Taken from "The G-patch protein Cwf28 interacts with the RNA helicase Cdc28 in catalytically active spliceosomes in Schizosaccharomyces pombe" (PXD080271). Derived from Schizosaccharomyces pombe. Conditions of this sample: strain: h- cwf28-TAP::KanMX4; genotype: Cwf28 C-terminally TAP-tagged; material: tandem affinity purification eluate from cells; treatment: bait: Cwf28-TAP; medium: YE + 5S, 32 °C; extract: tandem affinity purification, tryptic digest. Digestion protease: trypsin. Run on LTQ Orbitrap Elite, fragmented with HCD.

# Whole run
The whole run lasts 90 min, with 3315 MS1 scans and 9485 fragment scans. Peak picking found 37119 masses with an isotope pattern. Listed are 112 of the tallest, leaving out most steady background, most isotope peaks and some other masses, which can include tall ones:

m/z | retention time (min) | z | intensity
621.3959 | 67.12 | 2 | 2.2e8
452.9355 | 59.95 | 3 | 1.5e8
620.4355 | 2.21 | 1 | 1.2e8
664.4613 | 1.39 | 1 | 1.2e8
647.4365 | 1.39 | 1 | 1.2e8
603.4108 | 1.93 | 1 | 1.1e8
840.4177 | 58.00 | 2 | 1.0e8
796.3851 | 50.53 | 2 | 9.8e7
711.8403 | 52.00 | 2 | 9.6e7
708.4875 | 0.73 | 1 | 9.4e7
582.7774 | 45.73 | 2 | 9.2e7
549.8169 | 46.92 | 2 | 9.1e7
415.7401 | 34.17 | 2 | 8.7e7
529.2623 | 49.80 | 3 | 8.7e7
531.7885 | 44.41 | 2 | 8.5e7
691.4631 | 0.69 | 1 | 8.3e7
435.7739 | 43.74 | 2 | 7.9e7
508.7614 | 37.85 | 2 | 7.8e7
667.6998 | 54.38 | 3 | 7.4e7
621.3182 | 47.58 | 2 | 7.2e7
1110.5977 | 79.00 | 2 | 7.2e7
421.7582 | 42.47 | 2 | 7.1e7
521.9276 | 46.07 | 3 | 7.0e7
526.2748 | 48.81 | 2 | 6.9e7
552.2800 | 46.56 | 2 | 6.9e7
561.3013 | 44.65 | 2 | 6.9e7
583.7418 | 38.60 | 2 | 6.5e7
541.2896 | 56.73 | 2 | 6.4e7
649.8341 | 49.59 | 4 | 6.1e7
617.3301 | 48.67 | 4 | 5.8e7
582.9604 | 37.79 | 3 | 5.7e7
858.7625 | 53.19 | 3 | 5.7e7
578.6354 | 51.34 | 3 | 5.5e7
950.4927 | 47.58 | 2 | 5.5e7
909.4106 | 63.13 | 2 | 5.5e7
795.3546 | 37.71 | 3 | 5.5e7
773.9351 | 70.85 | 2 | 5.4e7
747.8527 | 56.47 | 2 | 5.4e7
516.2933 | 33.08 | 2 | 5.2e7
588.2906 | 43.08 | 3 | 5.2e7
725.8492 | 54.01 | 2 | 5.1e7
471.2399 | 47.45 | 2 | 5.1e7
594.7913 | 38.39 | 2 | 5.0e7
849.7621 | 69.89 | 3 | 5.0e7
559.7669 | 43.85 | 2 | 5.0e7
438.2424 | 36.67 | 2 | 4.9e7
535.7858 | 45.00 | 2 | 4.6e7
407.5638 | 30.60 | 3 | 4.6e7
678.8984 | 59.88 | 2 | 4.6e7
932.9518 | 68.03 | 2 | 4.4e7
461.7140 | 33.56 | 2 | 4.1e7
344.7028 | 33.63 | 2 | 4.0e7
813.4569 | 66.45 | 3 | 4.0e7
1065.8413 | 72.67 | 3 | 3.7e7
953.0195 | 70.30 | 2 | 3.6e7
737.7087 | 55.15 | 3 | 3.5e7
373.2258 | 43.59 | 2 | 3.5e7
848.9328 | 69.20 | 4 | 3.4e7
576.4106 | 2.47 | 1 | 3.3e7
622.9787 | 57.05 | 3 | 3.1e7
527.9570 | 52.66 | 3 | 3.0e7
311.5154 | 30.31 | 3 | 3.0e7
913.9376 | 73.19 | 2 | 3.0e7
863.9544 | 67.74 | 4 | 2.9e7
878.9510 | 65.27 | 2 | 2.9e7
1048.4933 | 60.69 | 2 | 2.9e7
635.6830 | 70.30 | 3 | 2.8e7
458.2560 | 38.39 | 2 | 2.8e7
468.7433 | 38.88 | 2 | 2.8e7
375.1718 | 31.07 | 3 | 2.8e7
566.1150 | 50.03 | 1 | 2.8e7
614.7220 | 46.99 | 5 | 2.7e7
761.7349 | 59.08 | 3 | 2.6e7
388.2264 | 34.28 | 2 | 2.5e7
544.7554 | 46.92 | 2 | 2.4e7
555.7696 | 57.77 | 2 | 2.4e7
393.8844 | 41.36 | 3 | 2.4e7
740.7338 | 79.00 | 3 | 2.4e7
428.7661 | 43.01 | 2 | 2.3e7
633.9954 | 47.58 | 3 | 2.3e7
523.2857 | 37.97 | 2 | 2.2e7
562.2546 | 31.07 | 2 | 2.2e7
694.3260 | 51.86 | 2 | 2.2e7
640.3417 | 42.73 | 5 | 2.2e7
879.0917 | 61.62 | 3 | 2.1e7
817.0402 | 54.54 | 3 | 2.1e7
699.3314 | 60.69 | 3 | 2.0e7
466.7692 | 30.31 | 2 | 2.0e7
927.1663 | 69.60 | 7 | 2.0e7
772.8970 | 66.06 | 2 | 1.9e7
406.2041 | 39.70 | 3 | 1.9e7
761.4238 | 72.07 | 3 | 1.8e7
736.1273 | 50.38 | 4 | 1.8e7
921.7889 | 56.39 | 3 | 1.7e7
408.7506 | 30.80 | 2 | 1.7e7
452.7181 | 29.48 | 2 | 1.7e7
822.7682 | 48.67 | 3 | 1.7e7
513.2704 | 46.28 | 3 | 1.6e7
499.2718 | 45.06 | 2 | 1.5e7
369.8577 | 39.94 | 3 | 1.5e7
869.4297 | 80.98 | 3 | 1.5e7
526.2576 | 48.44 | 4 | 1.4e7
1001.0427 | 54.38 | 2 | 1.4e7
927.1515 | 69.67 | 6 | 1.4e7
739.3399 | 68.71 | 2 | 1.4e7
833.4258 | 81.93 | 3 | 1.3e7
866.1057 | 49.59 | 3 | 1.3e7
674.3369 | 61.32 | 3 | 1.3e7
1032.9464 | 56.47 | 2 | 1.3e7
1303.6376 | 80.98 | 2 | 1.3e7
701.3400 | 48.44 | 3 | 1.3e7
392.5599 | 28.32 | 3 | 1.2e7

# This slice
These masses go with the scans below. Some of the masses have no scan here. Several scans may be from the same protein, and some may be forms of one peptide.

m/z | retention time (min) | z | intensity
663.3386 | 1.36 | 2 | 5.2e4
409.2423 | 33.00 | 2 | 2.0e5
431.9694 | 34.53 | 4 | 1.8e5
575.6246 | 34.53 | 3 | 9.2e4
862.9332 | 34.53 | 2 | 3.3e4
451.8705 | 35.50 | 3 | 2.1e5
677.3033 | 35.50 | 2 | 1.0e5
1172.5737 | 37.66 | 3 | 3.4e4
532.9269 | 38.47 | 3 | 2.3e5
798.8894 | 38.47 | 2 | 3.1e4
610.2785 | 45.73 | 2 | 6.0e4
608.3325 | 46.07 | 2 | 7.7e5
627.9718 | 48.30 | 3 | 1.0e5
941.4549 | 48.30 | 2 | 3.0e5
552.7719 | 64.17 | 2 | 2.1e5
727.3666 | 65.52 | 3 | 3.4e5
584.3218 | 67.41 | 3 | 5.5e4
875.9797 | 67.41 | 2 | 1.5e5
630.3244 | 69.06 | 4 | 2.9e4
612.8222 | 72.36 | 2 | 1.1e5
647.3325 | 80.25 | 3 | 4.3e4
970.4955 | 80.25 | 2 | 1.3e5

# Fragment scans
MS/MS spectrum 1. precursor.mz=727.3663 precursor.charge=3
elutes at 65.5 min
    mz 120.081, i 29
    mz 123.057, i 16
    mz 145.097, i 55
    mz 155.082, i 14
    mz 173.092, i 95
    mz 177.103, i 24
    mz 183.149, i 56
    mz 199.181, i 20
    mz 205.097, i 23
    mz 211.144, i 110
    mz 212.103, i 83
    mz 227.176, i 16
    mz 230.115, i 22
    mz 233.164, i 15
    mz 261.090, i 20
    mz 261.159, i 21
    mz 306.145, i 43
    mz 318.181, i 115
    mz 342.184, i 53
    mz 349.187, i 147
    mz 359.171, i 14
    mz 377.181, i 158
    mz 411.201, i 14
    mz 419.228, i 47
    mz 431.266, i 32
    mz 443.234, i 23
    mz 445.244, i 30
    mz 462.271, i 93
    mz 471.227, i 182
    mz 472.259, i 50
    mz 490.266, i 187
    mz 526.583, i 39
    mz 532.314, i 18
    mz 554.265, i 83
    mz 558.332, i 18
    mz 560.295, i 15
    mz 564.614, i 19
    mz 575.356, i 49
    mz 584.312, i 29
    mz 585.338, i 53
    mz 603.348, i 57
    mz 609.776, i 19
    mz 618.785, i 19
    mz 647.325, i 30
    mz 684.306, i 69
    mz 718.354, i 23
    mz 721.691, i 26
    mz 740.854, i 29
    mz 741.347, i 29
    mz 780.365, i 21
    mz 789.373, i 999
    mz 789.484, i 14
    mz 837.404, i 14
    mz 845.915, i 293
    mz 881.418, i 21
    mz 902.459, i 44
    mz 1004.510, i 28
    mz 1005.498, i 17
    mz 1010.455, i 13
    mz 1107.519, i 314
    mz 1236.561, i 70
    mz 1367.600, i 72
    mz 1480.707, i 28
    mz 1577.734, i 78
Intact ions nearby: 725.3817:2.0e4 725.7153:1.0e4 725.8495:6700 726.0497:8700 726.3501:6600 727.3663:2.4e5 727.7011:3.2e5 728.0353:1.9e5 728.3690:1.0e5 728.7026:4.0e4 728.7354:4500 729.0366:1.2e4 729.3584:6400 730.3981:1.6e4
Assignments: 789.373 (y13^2), 1107.519 (y9), 845.915 (y14^2), 490.266 (b5), 471.227 (internal PLME), 377.181 (b4), 349.187 (a4), 318.181 (internal GFI), 211.144 (internal IP), 173.092 (b2), 462.271 (a5), 554.265 (y9^2), 212.103 (b3-H2O), 1577.734 (y13), 1367.600 (y11), 1236.561 (y10), 684.306 (y11^2), 603.348 (b6), 183.149 (internal IP-CO), 145.097 (a2), 585.338 (b6-H2O), 342.184 (internal PLM), 472.259 (b5-H2O), 575.356 (a6), 419.228 (internal TGFI), 902.459 (y15^2), 306.145 (internal TGF), 431.266 (internal GFII), 647.325 (y5), 740.854 (y12^2), 120.081 (immonium F), 1004.510 (y17^2), 721.691 (precursor-NH3^3), 177.103 (internal GF-CO), 205.097 (internal GF), 718.354 (y6), 230.115 (b3), 261.159 (internal FI), 780.365 (y13-H2O^2), 881.418 (y7), 261.090 (internal ME), 199.181 (internal II-CO), 618.785 (y10^2), 609.776 (y10-H2O^2), 227.176 (internal II), 233.164 (internal FI-CO), 560.295 (y4), 837.404 (y14-NH3^2), 155.082 (b2-H2O), 359.171 (b4-H2O)
Interpretation: ATGFIIPLMEPEYASHFTR (99%)
Source protein: U2 snRNP component prp10 (prp10, Q10178)

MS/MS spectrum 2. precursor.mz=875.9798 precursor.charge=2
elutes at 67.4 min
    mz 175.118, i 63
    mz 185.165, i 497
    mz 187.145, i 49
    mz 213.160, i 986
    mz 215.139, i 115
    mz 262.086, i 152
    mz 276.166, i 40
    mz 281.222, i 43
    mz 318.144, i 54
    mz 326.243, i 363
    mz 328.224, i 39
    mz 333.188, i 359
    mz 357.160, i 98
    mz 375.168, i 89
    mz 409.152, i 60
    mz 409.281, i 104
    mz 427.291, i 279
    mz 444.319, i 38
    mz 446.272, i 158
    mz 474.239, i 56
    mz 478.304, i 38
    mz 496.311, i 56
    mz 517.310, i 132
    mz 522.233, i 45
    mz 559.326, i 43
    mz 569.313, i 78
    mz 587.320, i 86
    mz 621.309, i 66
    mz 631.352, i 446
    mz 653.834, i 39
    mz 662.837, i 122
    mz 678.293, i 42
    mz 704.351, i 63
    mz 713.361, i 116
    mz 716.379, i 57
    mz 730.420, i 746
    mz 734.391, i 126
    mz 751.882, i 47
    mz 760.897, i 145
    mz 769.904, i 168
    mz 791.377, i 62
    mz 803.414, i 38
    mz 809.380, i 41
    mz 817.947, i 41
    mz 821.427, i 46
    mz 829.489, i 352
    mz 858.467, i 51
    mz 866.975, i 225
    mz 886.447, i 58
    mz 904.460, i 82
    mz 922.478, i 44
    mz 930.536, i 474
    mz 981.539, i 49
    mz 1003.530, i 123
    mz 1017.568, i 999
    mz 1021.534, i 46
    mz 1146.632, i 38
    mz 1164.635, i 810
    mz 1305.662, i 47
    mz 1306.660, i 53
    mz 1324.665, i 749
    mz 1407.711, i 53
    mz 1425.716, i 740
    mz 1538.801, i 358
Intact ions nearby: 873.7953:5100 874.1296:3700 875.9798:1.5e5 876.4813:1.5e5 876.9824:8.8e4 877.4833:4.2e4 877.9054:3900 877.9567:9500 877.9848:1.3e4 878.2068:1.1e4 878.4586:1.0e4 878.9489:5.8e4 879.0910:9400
Assignments: 1017.568 (y10), 213.160 (b2), 1164.635 (y11), 1324.665 (y12), 730.420 (y7), 1425.716 (y13), 185.165 (a2), 930.536 (y9), 631.352 (y6), 326.243 (b3), 333.188 (y3), 1538.801 (y14), 829.489 (y8), 427.291 (b4), 866.975 (precursor-H2O^2), 769.904 (y14^2), 446.272 (y4), 262.086 (internal TC[Carbamidomethyl]), 760.897 (y14-H2O^2), 517.310 (y5), 734.391 (b6), 1003.530 (b9-H2O), 662.837 (y12^2), 713.361 (y13^2), 215.139 (internal LT), 409.281 (b4-H2O), 357.160 (internal LTC[Carbamidomethyl]-H2O), 375.168 (internal LTC[Carbamidomethyl]), 587.320 (b5), 904.460 (b8-H2O), 569.313 (b5-H2O), 175.118 (y1), 704.351 (y13-H2O^2), 409.152 (internal TC[Carbamidomethyl]F), 716.379 (b6-H2O), 1407.711 (y13-H2O), 1306.660 (y12-H2O), 187.145 (internal LT-CO), 821.427 (b7), 1021.534 (b9), 922.478 (b8), 559.326 (a5), 276.166 (y2), 653.834 (y12-H2O^2), 328.224 (internal ILT), 1146.632 (y11-H2O), 803.414 (b7-H2O)
Interpretation: VILTC[Carbamidomethyl]FSTVVNALGTR (99%)
Source protein: U2 snRNP component prp10 (prp10, Q10178)

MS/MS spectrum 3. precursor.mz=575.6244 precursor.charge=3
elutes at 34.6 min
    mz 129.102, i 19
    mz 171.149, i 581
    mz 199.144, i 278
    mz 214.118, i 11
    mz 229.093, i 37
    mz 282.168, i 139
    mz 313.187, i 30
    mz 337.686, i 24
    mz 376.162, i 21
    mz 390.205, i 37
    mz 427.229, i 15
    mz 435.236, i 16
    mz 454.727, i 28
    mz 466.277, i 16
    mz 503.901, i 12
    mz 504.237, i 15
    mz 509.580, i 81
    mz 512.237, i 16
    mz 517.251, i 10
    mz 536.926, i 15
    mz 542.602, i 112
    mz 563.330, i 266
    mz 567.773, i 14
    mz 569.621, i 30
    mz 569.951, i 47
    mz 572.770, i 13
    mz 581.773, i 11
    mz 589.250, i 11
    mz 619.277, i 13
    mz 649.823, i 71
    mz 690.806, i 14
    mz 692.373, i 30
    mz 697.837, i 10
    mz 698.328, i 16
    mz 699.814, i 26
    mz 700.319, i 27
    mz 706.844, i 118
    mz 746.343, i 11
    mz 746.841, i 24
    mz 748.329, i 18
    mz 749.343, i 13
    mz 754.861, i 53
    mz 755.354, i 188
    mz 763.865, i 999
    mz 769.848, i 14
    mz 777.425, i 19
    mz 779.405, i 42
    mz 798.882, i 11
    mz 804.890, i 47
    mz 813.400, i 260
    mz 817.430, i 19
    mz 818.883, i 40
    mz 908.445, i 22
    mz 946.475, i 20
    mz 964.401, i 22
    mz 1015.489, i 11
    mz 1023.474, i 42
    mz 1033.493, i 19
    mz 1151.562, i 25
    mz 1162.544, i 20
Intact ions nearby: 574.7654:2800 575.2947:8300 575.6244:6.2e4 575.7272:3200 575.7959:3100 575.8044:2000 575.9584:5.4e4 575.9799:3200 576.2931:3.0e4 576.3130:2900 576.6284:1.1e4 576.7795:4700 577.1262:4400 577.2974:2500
Assignments: 763.865 (y12^2), 171.149 (a2), 199.144 (b2), 563.330 (y4), 813.400 (y13^2), 755.354 (y12-NH3^2), 282.168 (y4^2), 706.844 (y11^2), 542.602 (y13^3), 509.580 (y12^3), 649.823 (y10^2), 754.861 (y12-H2O^2), 804.890 (y13-NH3^2), 569.951 (precursor-NH3^3), 779.405 (y6), 1023.474 (y8), 390.205 (y6^2), 229.093 (internal NN), 313.187 (b3), 692.373 (y5), 569.621 (precursor-H2O^3), 454.727 (y7^2), 1151.562 (y9), 337.686 (y5-H2O^2), 908.445 (y7), 376.162 (internal NNF), 1162.544 (b10), 1033.493 (b9), 129.102 (y1-H2O), 466.277 (y3), 698.328 (y11-NH3^2), 512.237 (y8^2), 427.229 (b4), 567.773 (y9-NH3^2), 572.770 (b10-H2O^2), 1015.489 (b9-H2O), 214.118 (internal VN), 581.773 (b10^2), 517.251 (b9^2), 697.837 (y11-H2O^2)
Interpretation: VVNNFKDESEPYRK (99%)
Source protein: U2 snRNP component prp10 (prp10, Q10178)

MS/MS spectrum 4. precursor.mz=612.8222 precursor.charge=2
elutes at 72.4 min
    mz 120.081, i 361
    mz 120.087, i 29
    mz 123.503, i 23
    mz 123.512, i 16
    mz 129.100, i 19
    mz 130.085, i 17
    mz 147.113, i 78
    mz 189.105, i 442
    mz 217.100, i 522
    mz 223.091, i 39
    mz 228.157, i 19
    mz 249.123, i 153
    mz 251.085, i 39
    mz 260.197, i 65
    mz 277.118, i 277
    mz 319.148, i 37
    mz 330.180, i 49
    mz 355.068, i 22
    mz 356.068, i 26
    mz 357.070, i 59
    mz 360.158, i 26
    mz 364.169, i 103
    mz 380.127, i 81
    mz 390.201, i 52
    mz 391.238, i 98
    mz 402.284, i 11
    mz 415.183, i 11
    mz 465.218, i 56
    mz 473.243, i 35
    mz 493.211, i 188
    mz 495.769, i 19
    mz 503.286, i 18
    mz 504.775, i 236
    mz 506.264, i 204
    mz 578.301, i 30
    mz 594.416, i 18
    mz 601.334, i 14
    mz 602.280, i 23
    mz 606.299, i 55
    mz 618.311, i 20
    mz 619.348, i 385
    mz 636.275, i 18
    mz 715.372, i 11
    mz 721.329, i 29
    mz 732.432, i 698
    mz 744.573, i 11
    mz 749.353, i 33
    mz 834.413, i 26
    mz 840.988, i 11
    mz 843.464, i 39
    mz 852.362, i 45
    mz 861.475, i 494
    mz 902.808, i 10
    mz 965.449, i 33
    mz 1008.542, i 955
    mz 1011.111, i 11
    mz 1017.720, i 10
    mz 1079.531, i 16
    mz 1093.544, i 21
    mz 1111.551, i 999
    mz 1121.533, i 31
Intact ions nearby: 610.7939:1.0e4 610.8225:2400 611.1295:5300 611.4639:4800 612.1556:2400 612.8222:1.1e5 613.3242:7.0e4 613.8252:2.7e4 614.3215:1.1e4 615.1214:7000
Assignments: 1111.551 (y9), 1008.542 (y8), 732.432 (y6), 217.100 (b2), 861.475 (y7), 189.105 (a2), 619.348 (y5), 120.081 (immonium F), 277.118 (internal FE), 504.775 (y8^2), 506.264 (y4), 493.211 (b4), 249.123 (internal FE-CO), 364.169 (b3), 391.238 (y3), 380.127 (internal CFE), 147.113 (y1), 260.197 (y2), 465.218 (a4), 606.299 (b5), 390.201 (internal FEL), 843.464 (y7-H2O), 251.085 (internal CF), 223.091 (internal CF-CO), 473.243 (internal LIDM), 965.449 (b8), 578.301 (a5), 834.413 (b7), 360.158 (internal IDM), 1093.544 (y9-H2O), 495.769 (y8-H2O^2), 503.286 (internal FELI), 130.085 (y1-NH3), 601.334 (y5-H2O)
Interpretation: ICFELIDMLK (99%)
Source protein: U2 snRNP component prp10 (prp10, Q10178)

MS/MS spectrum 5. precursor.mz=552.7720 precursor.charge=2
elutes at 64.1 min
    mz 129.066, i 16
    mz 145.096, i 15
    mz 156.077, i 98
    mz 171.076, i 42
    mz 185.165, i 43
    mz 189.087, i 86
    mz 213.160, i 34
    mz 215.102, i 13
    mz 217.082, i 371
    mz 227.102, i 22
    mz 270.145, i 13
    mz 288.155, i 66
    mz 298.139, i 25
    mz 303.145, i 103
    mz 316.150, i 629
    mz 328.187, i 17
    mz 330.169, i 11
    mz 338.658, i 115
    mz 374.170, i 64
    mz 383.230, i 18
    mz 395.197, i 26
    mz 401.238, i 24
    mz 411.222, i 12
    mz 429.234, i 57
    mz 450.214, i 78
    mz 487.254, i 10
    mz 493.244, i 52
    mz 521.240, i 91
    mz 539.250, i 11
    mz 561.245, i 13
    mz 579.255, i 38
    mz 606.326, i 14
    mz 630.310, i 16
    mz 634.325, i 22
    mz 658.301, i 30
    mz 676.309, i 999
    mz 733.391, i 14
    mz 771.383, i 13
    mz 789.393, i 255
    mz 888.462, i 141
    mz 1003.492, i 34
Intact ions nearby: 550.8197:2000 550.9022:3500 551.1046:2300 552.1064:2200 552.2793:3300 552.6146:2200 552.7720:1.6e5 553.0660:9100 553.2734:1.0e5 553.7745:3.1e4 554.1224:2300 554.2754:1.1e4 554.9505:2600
Assignments: 676.309 (y5), 316.150 (b3), 217.082 (b2), 789.393 (y6), 888.462 (y7), 338.658 (y5^2), 303.145 (y2), 156.077 (y1), 521.240 (internal PEFF), 189.087 (a2), 450.214 (y3), 288.155 (a3), 374.170 (internal PEF), 429.234 (b4), 493.244 (y8-H2O^2), 185.165 (internal VL-CO), 579.255 (y4), 213.160 (internal VL), 1003.492 (y8), 658.301 (y5-H2O), 395.197 (y6^2), 298.139 (b3-H2O), 401.238 (a4), 227.102 (internal PE), 328.187 (internal DVL), 561.245 (y4-H2O), 771.383 (y6-H2O), 215.102 (internal DV), 411.222 (b4-H2O), 487.254 (internal LPEF)
Interpretation: TDVLPEFFH (99%)
Source protein: U2 snRNP component prp10 (prp10, Q10178)

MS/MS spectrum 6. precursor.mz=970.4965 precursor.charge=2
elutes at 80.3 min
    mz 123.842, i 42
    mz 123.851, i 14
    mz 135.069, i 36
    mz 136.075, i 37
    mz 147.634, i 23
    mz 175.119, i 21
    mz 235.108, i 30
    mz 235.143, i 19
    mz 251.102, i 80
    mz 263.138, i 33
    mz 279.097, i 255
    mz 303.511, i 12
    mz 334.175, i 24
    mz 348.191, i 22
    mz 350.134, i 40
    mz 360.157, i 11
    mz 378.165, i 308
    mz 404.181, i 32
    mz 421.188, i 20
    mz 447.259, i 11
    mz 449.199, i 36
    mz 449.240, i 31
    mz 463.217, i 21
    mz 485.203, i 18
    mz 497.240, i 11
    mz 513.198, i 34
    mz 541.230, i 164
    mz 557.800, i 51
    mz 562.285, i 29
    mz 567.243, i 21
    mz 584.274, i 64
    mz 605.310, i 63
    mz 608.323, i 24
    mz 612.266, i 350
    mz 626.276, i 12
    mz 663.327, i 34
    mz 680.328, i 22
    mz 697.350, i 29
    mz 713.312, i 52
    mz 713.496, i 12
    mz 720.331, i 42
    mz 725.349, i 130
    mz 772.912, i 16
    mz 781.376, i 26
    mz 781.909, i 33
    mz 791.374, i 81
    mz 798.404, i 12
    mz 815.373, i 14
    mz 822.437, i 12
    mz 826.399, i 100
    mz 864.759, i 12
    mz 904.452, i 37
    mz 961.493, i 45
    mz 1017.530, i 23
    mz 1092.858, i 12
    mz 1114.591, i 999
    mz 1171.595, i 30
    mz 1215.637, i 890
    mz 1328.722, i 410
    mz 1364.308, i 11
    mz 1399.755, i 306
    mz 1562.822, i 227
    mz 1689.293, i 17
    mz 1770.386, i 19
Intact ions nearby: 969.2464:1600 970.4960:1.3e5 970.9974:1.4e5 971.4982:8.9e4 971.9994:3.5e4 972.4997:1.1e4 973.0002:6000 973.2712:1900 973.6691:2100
Assignments: 1114.591 (y10), 1215.637 (y11), 1328.722 (y12), 612.266 (b5), 378.165 (b3), 1399.755 (y13), 279.097 (b2), 1562.822 (y14), 541.230 (b4), 725.349 (b6), 826.399 (b7), 791.374 (y7), 251.102 (a2), 584.274 (a5), 605.310 (y5), 557.800 (y10^2), 961.493 (precursor-H2O^2), 720.331 (y6), 136.075 (immonium Y), 904.452 (y8), 263.138 (internal YV), 781.909 (y14^2), 449.240 (internal YAIT), 235.108 (internal YA), 697.350 (a6), 334.175 (internal VYA), 608.323 (y11^2), 1017.530 (y9), 348.191 (internal YAI), 175.119 (y1), 421.188 (y3), 235.143 (internal YV-CO), 772.912 (y14-H2O^2), 822.437 (y15-H2O^2), 798.404 (a7), 497.240 (internal YVYA), 360.157 (b3-H2O), 447.259 (internal VYAI)
Interpretation: DYVYAITPLLADALMDR (99%)
Source protein: U2 snRNP component prp10 (prp10, Q10178)

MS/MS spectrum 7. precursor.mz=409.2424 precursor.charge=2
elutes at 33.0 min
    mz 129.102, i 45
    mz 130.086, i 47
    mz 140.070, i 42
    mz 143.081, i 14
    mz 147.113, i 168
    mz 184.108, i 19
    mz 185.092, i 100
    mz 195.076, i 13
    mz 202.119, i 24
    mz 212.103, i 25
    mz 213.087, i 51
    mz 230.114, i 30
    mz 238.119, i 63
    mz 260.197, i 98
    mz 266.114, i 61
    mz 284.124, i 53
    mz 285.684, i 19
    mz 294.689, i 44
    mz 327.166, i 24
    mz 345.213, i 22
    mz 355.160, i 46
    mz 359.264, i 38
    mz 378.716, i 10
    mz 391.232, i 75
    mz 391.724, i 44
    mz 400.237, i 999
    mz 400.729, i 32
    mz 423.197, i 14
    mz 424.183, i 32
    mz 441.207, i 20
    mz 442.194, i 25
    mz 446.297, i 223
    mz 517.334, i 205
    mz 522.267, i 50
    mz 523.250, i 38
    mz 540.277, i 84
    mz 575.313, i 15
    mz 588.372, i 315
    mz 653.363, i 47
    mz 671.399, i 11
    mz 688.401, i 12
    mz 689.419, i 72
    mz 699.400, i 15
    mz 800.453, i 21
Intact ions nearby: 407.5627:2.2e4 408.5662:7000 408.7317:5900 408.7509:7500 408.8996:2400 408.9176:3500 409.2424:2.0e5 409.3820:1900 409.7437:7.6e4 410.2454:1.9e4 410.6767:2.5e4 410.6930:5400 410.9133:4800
Assignments: 400.237 (precursor-H2O^2), 588.372 (y6), 446.297 (y4), 517.334 (y5), 147.113 (y1), 260.197 (y2), 540.277 (b6-H2O), 689.419 (y7), 284.124 (b3-NH3), 213.087 (b2-NH3), 653.363 (b7-H2O), 130.086 (y1-NH3), 355.160 (b4-NH3), 129.102 (y1-H2O), 294.689 (y6^2), 359.264 (y3), 400.729 (precursor-NH3^2), 230.114 (b2), 212.103 (b2-H2O), 442.194 (b5-NH3), 202.119 (a2), 345.213 (y7^2), 441.207 (b5-H2O), 285.684 (y6-H2O^2), 143.081 (internal AA)
Interpretation: QTAASVIK (99%)
Source protein: U2 snRNP component prp10 (prp10, Q10178)

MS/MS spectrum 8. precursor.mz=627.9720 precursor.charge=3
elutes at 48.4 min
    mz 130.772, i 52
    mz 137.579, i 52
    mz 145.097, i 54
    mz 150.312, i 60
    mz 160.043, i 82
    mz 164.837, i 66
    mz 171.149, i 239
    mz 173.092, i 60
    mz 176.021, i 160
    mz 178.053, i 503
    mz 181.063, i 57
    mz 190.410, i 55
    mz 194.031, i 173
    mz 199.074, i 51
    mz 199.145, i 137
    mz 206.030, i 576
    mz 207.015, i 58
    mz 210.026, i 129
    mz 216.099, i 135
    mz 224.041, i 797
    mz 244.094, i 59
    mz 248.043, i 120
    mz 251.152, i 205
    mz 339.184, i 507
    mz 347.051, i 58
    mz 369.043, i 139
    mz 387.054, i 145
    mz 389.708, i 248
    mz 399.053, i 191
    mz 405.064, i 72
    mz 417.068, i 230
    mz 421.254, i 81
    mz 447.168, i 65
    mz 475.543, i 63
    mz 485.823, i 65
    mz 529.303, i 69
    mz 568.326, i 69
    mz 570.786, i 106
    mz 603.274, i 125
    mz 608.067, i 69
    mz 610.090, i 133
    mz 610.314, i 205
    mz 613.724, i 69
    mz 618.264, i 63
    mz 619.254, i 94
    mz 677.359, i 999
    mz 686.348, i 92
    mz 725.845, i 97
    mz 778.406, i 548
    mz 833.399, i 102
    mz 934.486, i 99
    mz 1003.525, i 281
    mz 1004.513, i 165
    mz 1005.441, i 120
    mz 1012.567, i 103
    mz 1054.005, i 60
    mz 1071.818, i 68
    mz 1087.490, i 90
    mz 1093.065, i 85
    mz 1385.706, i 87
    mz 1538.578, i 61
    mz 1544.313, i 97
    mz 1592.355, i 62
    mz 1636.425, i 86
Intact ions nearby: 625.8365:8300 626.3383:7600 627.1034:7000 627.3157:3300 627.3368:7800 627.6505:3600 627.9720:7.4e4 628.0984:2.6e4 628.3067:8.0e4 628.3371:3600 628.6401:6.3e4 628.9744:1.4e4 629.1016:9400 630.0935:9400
Assignments: 677.359 (y5), 778.406 (y6), 339.184 (y5^2), 389.708 (y6^2), 171.149 (a2), 199.145 (b2), 1005.441 (b10), 833.399 (b8), 934.486 (y8), 725.845 (y13-H2O^2), 1087.490 (b11-NH3), 447.168 (internal SQC[Carbamidomethyl]A)
Interpretation: VVSQC[Carbamidomethyl]ASTDGVTPEYLR (90%)
Source protein: U2 snRNP component prp10 (prp10, Q10178)

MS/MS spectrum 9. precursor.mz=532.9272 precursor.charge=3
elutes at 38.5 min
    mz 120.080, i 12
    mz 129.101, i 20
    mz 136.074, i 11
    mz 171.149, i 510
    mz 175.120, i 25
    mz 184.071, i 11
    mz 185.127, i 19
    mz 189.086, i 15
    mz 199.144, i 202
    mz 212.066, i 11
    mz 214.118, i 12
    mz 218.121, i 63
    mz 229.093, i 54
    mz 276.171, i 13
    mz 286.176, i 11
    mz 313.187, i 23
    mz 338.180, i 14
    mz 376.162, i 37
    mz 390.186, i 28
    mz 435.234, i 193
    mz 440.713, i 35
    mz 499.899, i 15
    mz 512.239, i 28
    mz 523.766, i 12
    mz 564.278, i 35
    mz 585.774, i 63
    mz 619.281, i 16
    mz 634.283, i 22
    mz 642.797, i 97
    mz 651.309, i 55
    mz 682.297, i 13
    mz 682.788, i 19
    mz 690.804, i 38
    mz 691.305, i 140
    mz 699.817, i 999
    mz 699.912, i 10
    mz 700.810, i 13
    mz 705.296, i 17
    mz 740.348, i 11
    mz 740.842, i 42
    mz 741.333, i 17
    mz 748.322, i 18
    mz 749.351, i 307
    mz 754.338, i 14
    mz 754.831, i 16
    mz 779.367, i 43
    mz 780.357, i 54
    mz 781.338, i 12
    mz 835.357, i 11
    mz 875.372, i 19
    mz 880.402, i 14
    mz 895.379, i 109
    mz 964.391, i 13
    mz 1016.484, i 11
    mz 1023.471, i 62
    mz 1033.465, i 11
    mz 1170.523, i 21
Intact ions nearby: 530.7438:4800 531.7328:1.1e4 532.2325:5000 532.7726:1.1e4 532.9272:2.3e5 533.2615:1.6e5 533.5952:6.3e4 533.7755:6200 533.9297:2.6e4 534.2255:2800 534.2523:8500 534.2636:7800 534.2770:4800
Against scan 3, this peptide measures about 128.09 Da lighter. Recurring here: that scan's b2 and b3. Shifted by that mass, divided by the ion's charge: scan 3's y3 to 338.180 (y2 here), y4 to 435.234 (y3 here), y4^2 to 218.121 (y3^2 here), y5 to 564.278 (y4 here), y6 to 651.309 (y5 here).
Assignments: 699.817 (y11^2), 171.149 (a2), 749.351 (y12^2), 199.144 (b2), 435.234 (y3), 691.305 (y11-NH3^2), 895.379 (y7), 642.797 (y10^2), 218.121 (y3^2), 585.774 (y9^2), 1023.471 (y8), 651.309 (y5), 229.093 (internal NN), 780.357 (y6), 740.842 (y12-NH3^2), 690.804 (y11-H2O^2), 376.162 (internal NNF), 564.278 (y4), 512.239 (y8^2), 175.120 (y1), 313.187 (b3), 634.283 (y5-NH3), 338.180 (y2), 276.171 (internal FK), 214.118 (internal VN), 120.080 (immonium F), 740.348 (y12-H2O^2), 136.074 (immonium Y)
Interpretation: VVNNFKDESEPYR (99%)
Source protein: U2 snRNP component prp10 (prp10, Q10178)

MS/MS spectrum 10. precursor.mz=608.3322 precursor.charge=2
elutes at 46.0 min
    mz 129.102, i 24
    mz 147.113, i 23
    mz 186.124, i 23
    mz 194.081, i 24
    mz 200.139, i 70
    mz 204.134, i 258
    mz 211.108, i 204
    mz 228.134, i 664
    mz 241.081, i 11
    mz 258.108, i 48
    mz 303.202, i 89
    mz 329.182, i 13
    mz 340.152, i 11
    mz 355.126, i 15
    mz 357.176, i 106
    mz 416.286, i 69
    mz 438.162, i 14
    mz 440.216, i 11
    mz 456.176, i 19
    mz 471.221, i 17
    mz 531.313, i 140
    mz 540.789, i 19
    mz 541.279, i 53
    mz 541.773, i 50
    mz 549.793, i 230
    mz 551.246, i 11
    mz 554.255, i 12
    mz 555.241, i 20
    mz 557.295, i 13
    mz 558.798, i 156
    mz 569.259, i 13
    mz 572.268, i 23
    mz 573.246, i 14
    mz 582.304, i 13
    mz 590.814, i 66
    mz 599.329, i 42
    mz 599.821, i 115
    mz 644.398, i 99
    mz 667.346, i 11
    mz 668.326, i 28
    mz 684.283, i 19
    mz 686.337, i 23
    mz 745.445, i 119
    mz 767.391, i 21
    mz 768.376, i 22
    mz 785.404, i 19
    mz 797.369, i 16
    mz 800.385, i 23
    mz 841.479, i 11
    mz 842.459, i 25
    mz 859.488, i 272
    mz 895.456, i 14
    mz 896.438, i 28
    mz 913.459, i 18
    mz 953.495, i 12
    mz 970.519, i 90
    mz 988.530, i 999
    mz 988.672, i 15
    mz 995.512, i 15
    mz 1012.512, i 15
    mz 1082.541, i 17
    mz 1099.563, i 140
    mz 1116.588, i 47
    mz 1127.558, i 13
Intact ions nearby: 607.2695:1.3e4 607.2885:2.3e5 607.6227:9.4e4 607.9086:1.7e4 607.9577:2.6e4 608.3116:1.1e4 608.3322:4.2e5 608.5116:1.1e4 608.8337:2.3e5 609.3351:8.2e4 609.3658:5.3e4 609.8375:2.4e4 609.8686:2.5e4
Assignments: 988.530 (y9), 228.134 (b2), 859.488 (y8), 204.134 (y2), 549.793 (y10-H2O^2), 211.108 (b2-NH3), 558.798 (y10^2), 1099.563 (y10-NH3), 531.313 (y5), 745.445 (y7), 599.821 (precursor-NH3^2), 357.176 (b3), 644.398 (y6), 970.519 (y9-H2O), 303.202 (y3), 200.139 (a2), 416.286 (y4), 258.108 (internal QE), 1116.588 (y10), 599.329 (precursor-H2O^2), 896.438 (b8-NH3), 668.326 (b6-NH3), 842.459 (y8-NH3), 129.102 (y1-H2O), 572.268 (b5), 147.113 (y1), 186.124 (y2-H2O), 800.385 (b7), 555.241 (b5-NH3), 913.459 (b8), 471.221 (b4), 995.512 (b9-NH3), 895.456 (b8-H2O), 329.182 (a3), 554.255 (b5-H2O), 340.152 (b3-NH3), 667.346 (b6-H2O), 841.479 (y8-H2O)
Interpretation: VQENTIDLVGK (99%)
Source protein: U2 snRNP component prp10 (prp10, Q10178)

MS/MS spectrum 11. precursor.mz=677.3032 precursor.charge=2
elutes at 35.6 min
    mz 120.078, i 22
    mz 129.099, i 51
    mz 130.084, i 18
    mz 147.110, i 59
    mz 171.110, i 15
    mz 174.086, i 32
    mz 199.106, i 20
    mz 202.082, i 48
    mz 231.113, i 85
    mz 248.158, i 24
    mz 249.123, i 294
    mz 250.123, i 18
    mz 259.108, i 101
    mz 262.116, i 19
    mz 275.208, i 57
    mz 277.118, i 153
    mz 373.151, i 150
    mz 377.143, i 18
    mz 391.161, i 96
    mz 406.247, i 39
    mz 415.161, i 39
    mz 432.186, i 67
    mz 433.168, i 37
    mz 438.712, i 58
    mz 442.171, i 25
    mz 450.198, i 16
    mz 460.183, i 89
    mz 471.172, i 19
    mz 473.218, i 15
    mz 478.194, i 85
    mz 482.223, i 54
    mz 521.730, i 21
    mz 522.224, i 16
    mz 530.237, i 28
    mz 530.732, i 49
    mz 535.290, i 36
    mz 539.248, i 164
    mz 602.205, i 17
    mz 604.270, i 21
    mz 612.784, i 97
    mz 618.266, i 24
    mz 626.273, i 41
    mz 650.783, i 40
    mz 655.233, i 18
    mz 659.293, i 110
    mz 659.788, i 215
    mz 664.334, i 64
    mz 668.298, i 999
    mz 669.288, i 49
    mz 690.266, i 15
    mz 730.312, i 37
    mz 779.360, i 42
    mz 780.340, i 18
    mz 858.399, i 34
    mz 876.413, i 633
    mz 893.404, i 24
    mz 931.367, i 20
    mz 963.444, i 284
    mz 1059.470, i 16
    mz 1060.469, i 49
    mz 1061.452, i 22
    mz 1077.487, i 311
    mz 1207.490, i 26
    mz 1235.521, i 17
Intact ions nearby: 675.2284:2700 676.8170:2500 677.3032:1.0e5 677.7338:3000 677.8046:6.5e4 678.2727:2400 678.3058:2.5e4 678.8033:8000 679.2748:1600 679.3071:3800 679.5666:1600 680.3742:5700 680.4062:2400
Assignments: 668.298 (precursor-H2O^2), 876.413 (y7), 1077.487 (y9), 249.123 (a2), 963.444 (y8), 539.248 (y9^2), 277.118 (b2), 373.151 (b3-H2O), 259.108 (b2-H2O), 612.784 (y10^2), 391.161 (b3), 460.183 (b4-H2O), 478.194 (b4), 664.334 (y5), 147.110 (y1), 438.712 (y7^2), 275.208 (y2), 482.223 (y8^2), 530.732 (y9-NH3^2), 1060.469 (y9-NH3), 202.082 (internal NS), 779.360 (y6), 406.247 (y3), 730.312 (internal PDEEMK), 535.290 (y4), 858.399 (y7-H2O), 174.086 (internal NS-CO), 530.237 (y9-H2O^2), 1207.490 (b10), 604.270 (y10-NH3^2), 471.172 (internal PDEE), 130.084 (y1-NH3), 1059.470 (y9-H2O), 450.198 (a4), 473.218 (y8-H2O^2), 690.266 (b6)
Interpretation: EFNSPDEEMKK (99%)
Source protein: U2 snRNP component prp10 (prp10, Q10178)

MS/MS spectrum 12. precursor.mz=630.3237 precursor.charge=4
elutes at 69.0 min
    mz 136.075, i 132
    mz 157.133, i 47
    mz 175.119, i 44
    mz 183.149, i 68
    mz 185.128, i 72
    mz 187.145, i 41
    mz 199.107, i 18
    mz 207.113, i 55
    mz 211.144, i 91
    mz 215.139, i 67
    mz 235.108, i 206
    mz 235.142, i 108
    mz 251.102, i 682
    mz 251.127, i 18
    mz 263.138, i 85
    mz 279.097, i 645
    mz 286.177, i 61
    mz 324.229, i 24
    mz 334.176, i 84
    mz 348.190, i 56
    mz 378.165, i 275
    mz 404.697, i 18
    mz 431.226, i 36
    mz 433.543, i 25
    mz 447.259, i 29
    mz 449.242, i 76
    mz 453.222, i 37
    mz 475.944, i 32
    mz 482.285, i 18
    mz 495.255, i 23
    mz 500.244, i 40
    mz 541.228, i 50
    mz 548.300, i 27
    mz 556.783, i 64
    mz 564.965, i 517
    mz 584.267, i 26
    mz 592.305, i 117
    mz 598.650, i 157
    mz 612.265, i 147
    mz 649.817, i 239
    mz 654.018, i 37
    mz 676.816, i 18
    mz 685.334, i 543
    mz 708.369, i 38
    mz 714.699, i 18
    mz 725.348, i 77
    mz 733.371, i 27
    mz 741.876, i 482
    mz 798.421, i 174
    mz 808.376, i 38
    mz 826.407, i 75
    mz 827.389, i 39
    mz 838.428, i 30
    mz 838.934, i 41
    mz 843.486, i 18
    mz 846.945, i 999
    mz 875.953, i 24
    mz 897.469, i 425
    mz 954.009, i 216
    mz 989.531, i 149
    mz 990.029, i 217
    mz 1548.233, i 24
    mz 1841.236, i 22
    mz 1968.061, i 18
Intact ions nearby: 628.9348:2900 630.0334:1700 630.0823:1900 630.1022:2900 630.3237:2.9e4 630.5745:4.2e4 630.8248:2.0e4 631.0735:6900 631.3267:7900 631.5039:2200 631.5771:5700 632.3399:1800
Against scan 6, this peptide measures about 578.29 Da heavier. Shared peaks include scan 6's b2, b3, b4, b5, b6 and y1. Shifted by that mass, divided by the ion's charge: that scan's y10^2 to 846.945 (y15^2 here), y11^2 to 897.469 (y16^2 here).
Assignments: 846.945 (y15^2), 251.102 (a2), 279.097 (b2), 685.334 (y12^2), 564.965 (y15^3), 741.876 (y13^2), 897.469 (y16^2), 378.165 (b3), 649.817 (y11^2), 990.029 (y18^2 13C), 954.009 (y17^2), 235.108 (internal YA), 798.421 (y14^2), 598.650 (y16^3), 989.531 (y18^2), 612.265 (b5), 136.075 (immonium Y), 592.305 (y10^2), 235.142 (internal YV-CO), 211.144 (internal PL), 263.138 (internal YV), 334.176 (internal VYA), 725.348 (b6), 449.242 (internal YAIT), 185.128 (internal AI), 183.149 (internal PL-CO), 215.139 (internal IT), 556.783 (y9^2), 286.177 (internal AIT), 348.190 (internal YAI), 207.113 (internal YA-CO), 541.228 (b4), 157.133 (internal AI-CO), 175.119 (y1), 187.145 (internal IT-CO), 838.934 (y15-NH3^2 13C), 500.244 (y8^2), 838.428 (y15-NH3^2), 447.259 (internal VYAI), 584.267 (a5), 433.543 (y11^3), 324.229 (internal PLL), 482.285 (y4), 199.107 (internal TP), 676.816 (y12-NH3^2)
Interpretation: DYVYAITPLLADALMDRDAVHR (99%)
Source protein: U2 snRNP component prp10 (prp10, Q10178)

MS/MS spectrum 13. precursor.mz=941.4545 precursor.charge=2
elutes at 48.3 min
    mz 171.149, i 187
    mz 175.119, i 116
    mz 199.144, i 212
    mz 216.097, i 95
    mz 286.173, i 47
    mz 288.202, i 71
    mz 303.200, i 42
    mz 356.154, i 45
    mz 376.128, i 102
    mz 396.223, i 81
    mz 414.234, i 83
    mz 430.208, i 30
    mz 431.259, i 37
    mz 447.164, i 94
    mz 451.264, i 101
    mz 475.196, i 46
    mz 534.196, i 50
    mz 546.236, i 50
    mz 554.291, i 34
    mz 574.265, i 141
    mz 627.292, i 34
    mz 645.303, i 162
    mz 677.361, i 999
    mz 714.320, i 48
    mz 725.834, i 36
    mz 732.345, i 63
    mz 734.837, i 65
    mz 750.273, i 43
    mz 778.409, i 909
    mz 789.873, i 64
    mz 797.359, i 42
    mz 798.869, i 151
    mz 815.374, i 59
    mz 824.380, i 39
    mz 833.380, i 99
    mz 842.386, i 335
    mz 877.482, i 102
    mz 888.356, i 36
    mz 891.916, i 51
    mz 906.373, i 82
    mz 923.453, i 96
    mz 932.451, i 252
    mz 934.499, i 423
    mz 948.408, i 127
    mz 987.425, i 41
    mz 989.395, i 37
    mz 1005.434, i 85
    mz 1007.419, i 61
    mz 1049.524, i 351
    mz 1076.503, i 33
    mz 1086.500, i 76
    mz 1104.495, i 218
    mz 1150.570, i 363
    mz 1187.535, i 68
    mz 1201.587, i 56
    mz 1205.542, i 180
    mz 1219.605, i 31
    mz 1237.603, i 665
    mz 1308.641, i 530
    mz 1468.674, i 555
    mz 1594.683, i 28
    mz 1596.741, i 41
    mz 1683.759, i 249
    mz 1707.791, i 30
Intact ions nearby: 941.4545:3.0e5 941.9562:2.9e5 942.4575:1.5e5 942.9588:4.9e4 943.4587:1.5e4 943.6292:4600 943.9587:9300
Same neutral mass as scan 8, at another charge and at about the same time. Recurring here: that scan's b2, b8, b10, y5, y6 and y8.
Assignments: 677.361 (y5), 778.409 (y6), 1237.603 (y11), 1468.674 (y13), 1308.641 (y12), 934.499 (y8), 1150.570 (y10), 1049.524 (y9), 842.386 (y15^2), 932.451 (precursor-H2O^2), 1683.759 (y15), 1104.495 (b11), 199.144 (b2), 171.149 (a2), 1205.542 (b12), 645.303 (b6), 798.869 (y14^2), 574.265 (b5), 948.408 (b9), 175.119 (y1), 376.128 (internal SQC[Carbamidomethyl]), 877.482 (y7), 451.264 (y3), 833.380 (b8), 216.097 (internal SQ), 447.164 (internal SQC[Carbamidomethyl]A), 1005.434 (b10), 414.234 (b4), 396.223 (b4-H2O), 1086.500 (b11-H2O), 288.202 (y2), 1187.535 (b12-H2O), 734.837 (y13^2), 789.873 (y14-H2O^2), 815.374 (b8-H2O), 891.916 (y16^2), 714.320 (b7-H2O), 286.173 (b3), 475.196 (internal VSQC[Carbamidomethyl]), 1596.741 (y14), 987.425 (b10-H2O), 725.834 (y13-H2O^2), 627.292 (b6-H2O), 1076.503 (a11), 1219.605 (y11-H2O), 1707.791 (b16)
Interpretation: VVSQC[Carbamidomethyl]ASTDGVTPEYLR (99%)
Source protein: U2 snRNP component prp10 (prp10, Q10178)

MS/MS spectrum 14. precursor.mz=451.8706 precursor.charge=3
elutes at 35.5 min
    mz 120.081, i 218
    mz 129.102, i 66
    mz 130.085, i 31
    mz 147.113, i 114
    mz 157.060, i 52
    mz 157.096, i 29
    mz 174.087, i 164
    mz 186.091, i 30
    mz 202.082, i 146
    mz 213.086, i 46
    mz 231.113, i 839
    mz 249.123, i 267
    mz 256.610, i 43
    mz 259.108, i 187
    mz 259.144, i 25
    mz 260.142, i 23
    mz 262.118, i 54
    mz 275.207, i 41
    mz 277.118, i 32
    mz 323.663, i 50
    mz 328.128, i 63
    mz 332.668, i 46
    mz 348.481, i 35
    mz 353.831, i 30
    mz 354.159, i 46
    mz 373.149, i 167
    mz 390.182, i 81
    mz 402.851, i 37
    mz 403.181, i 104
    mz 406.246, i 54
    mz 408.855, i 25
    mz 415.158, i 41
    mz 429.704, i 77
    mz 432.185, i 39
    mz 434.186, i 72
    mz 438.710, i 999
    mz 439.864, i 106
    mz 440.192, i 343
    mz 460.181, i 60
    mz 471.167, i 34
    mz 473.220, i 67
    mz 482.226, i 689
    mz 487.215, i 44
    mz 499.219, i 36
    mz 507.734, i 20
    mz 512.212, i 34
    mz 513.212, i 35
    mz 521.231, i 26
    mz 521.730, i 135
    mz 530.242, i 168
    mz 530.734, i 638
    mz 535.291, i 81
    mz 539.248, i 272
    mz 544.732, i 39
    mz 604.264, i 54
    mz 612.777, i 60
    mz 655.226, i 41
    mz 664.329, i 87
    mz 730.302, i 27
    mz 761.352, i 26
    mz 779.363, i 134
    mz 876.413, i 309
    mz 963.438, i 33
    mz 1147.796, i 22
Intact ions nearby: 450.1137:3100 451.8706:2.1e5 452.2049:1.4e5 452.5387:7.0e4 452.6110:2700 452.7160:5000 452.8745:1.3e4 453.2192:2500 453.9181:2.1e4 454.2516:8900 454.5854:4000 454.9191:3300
Same neutral mass as scan 11, in a different charge state and at about the same time. Shared peaks include that scan's y5, y6, y7, y7^2, y8, y8^2, y9^2 and y10^2.
Assignments: 438.710 (y7^2), 482.226 (y8^2), 530.734 (y9-NH3^2), 876.413 (y7), 539.248 (y9^2), 249.123 (a2), 120.081 (immonium F), 259.108 (b2-H2O), 530.242 (y9-H2O^2), 373.149 (b3-H2O), 174.087 (internal NS-CO), 202.082 (internal NS), 779.363 (y6), 147.113 (y1), 664.329 (y5), 390.182 (y6^2), 535.291 (y4), 429.704 (y7-H2O^2), 473.220 (y8-H2O^2), 129.102 (y1-H2O), 612.777 (y10^2), 460.181 (b4-H2O), 604.264 (y10-NH3^2), 406.246 (y3), 262.118 (internal FN), 323.663 (y5-H2O^2), 213.086 (internal PD), 332.668 (y5^2), 275.207 (y2), 963.438 (y8), 277.118 (b2), 130.085 (y1-NH3), 730.302 (internal PDEEMK), 761.352 (y6-H2O), 408.855 (y10^3), 259.144 (y4-H2O^2), 260.142 (internal MK)
Interpretation: EFNSPDEEMKK (99%)
Source protein: U2 snRNP component prp10 (prp10, Q10178)

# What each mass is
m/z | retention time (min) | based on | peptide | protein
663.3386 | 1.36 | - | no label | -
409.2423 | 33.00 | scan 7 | QTAASVIK | prp10
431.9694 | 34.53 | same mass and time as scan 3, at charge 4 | VVNNFKDESEPYRK | prp10
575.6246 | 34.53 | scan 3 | VVNNFKDESEPYRK | prp10
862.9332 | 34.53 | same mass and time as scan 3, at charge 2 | VVNNFKDESEPYRK | prp10
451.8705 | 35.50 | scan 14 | EFNSPDEEMKK | prp10
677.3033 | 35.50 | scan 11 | EFNSPDEEMKK | prp10
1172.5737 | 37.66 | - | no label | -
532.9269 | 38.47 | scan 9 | VVNNFKDESEPYR | prp10
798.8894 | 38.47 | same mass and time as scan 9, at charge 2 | VVNNFKDESEPYR | prp10
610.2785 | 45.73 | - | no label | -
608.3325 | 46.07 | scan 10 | VQENTIDLVGK | prp10
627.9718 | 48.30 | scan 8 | VVSQC[Carbamidomethyl]ASTDGVTPEYLR | prp10
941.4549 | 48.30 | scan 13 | VVSQC[Carbamidomethyl]ASTDGVTPEYLR | prp10
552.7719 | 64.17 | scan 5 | TDVLPEFFH | prp10
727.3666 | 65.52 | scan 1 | ATGFIIPLMEPEYASHFTR | prp10
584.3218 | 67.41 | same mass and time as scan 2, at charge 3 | VILTC[Carbamidomethyl]FSTVVNALGTR | prp10
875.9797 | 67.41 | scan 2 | VILTC[Carbamidomethyl]FSTVVNALGTR | prp10
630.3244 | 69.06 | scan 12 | DYVYAITPLLADALMDRDAVHR | prp10
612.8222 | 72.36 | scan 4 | ICFELIDMLK | prp10
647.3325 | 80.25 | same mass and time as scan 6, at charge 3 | DYVYAITPLLADALMDR | prp10
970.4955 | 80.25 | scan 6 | DYVYAITPLLADALMDR | prp10

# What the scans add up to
- Scans 1, 2, 3, 4, 5, 6, 7, 8, 9, 10, 11, 12, 13 and 14: 12 peptides of U2 snRNP component prp10 (prp10, Q10178). These scans cover residues 650-668, 677-687, 692-717, 754-767, 810-825, 932-942, 959-968 and 1065-1094 of its 1205 residues.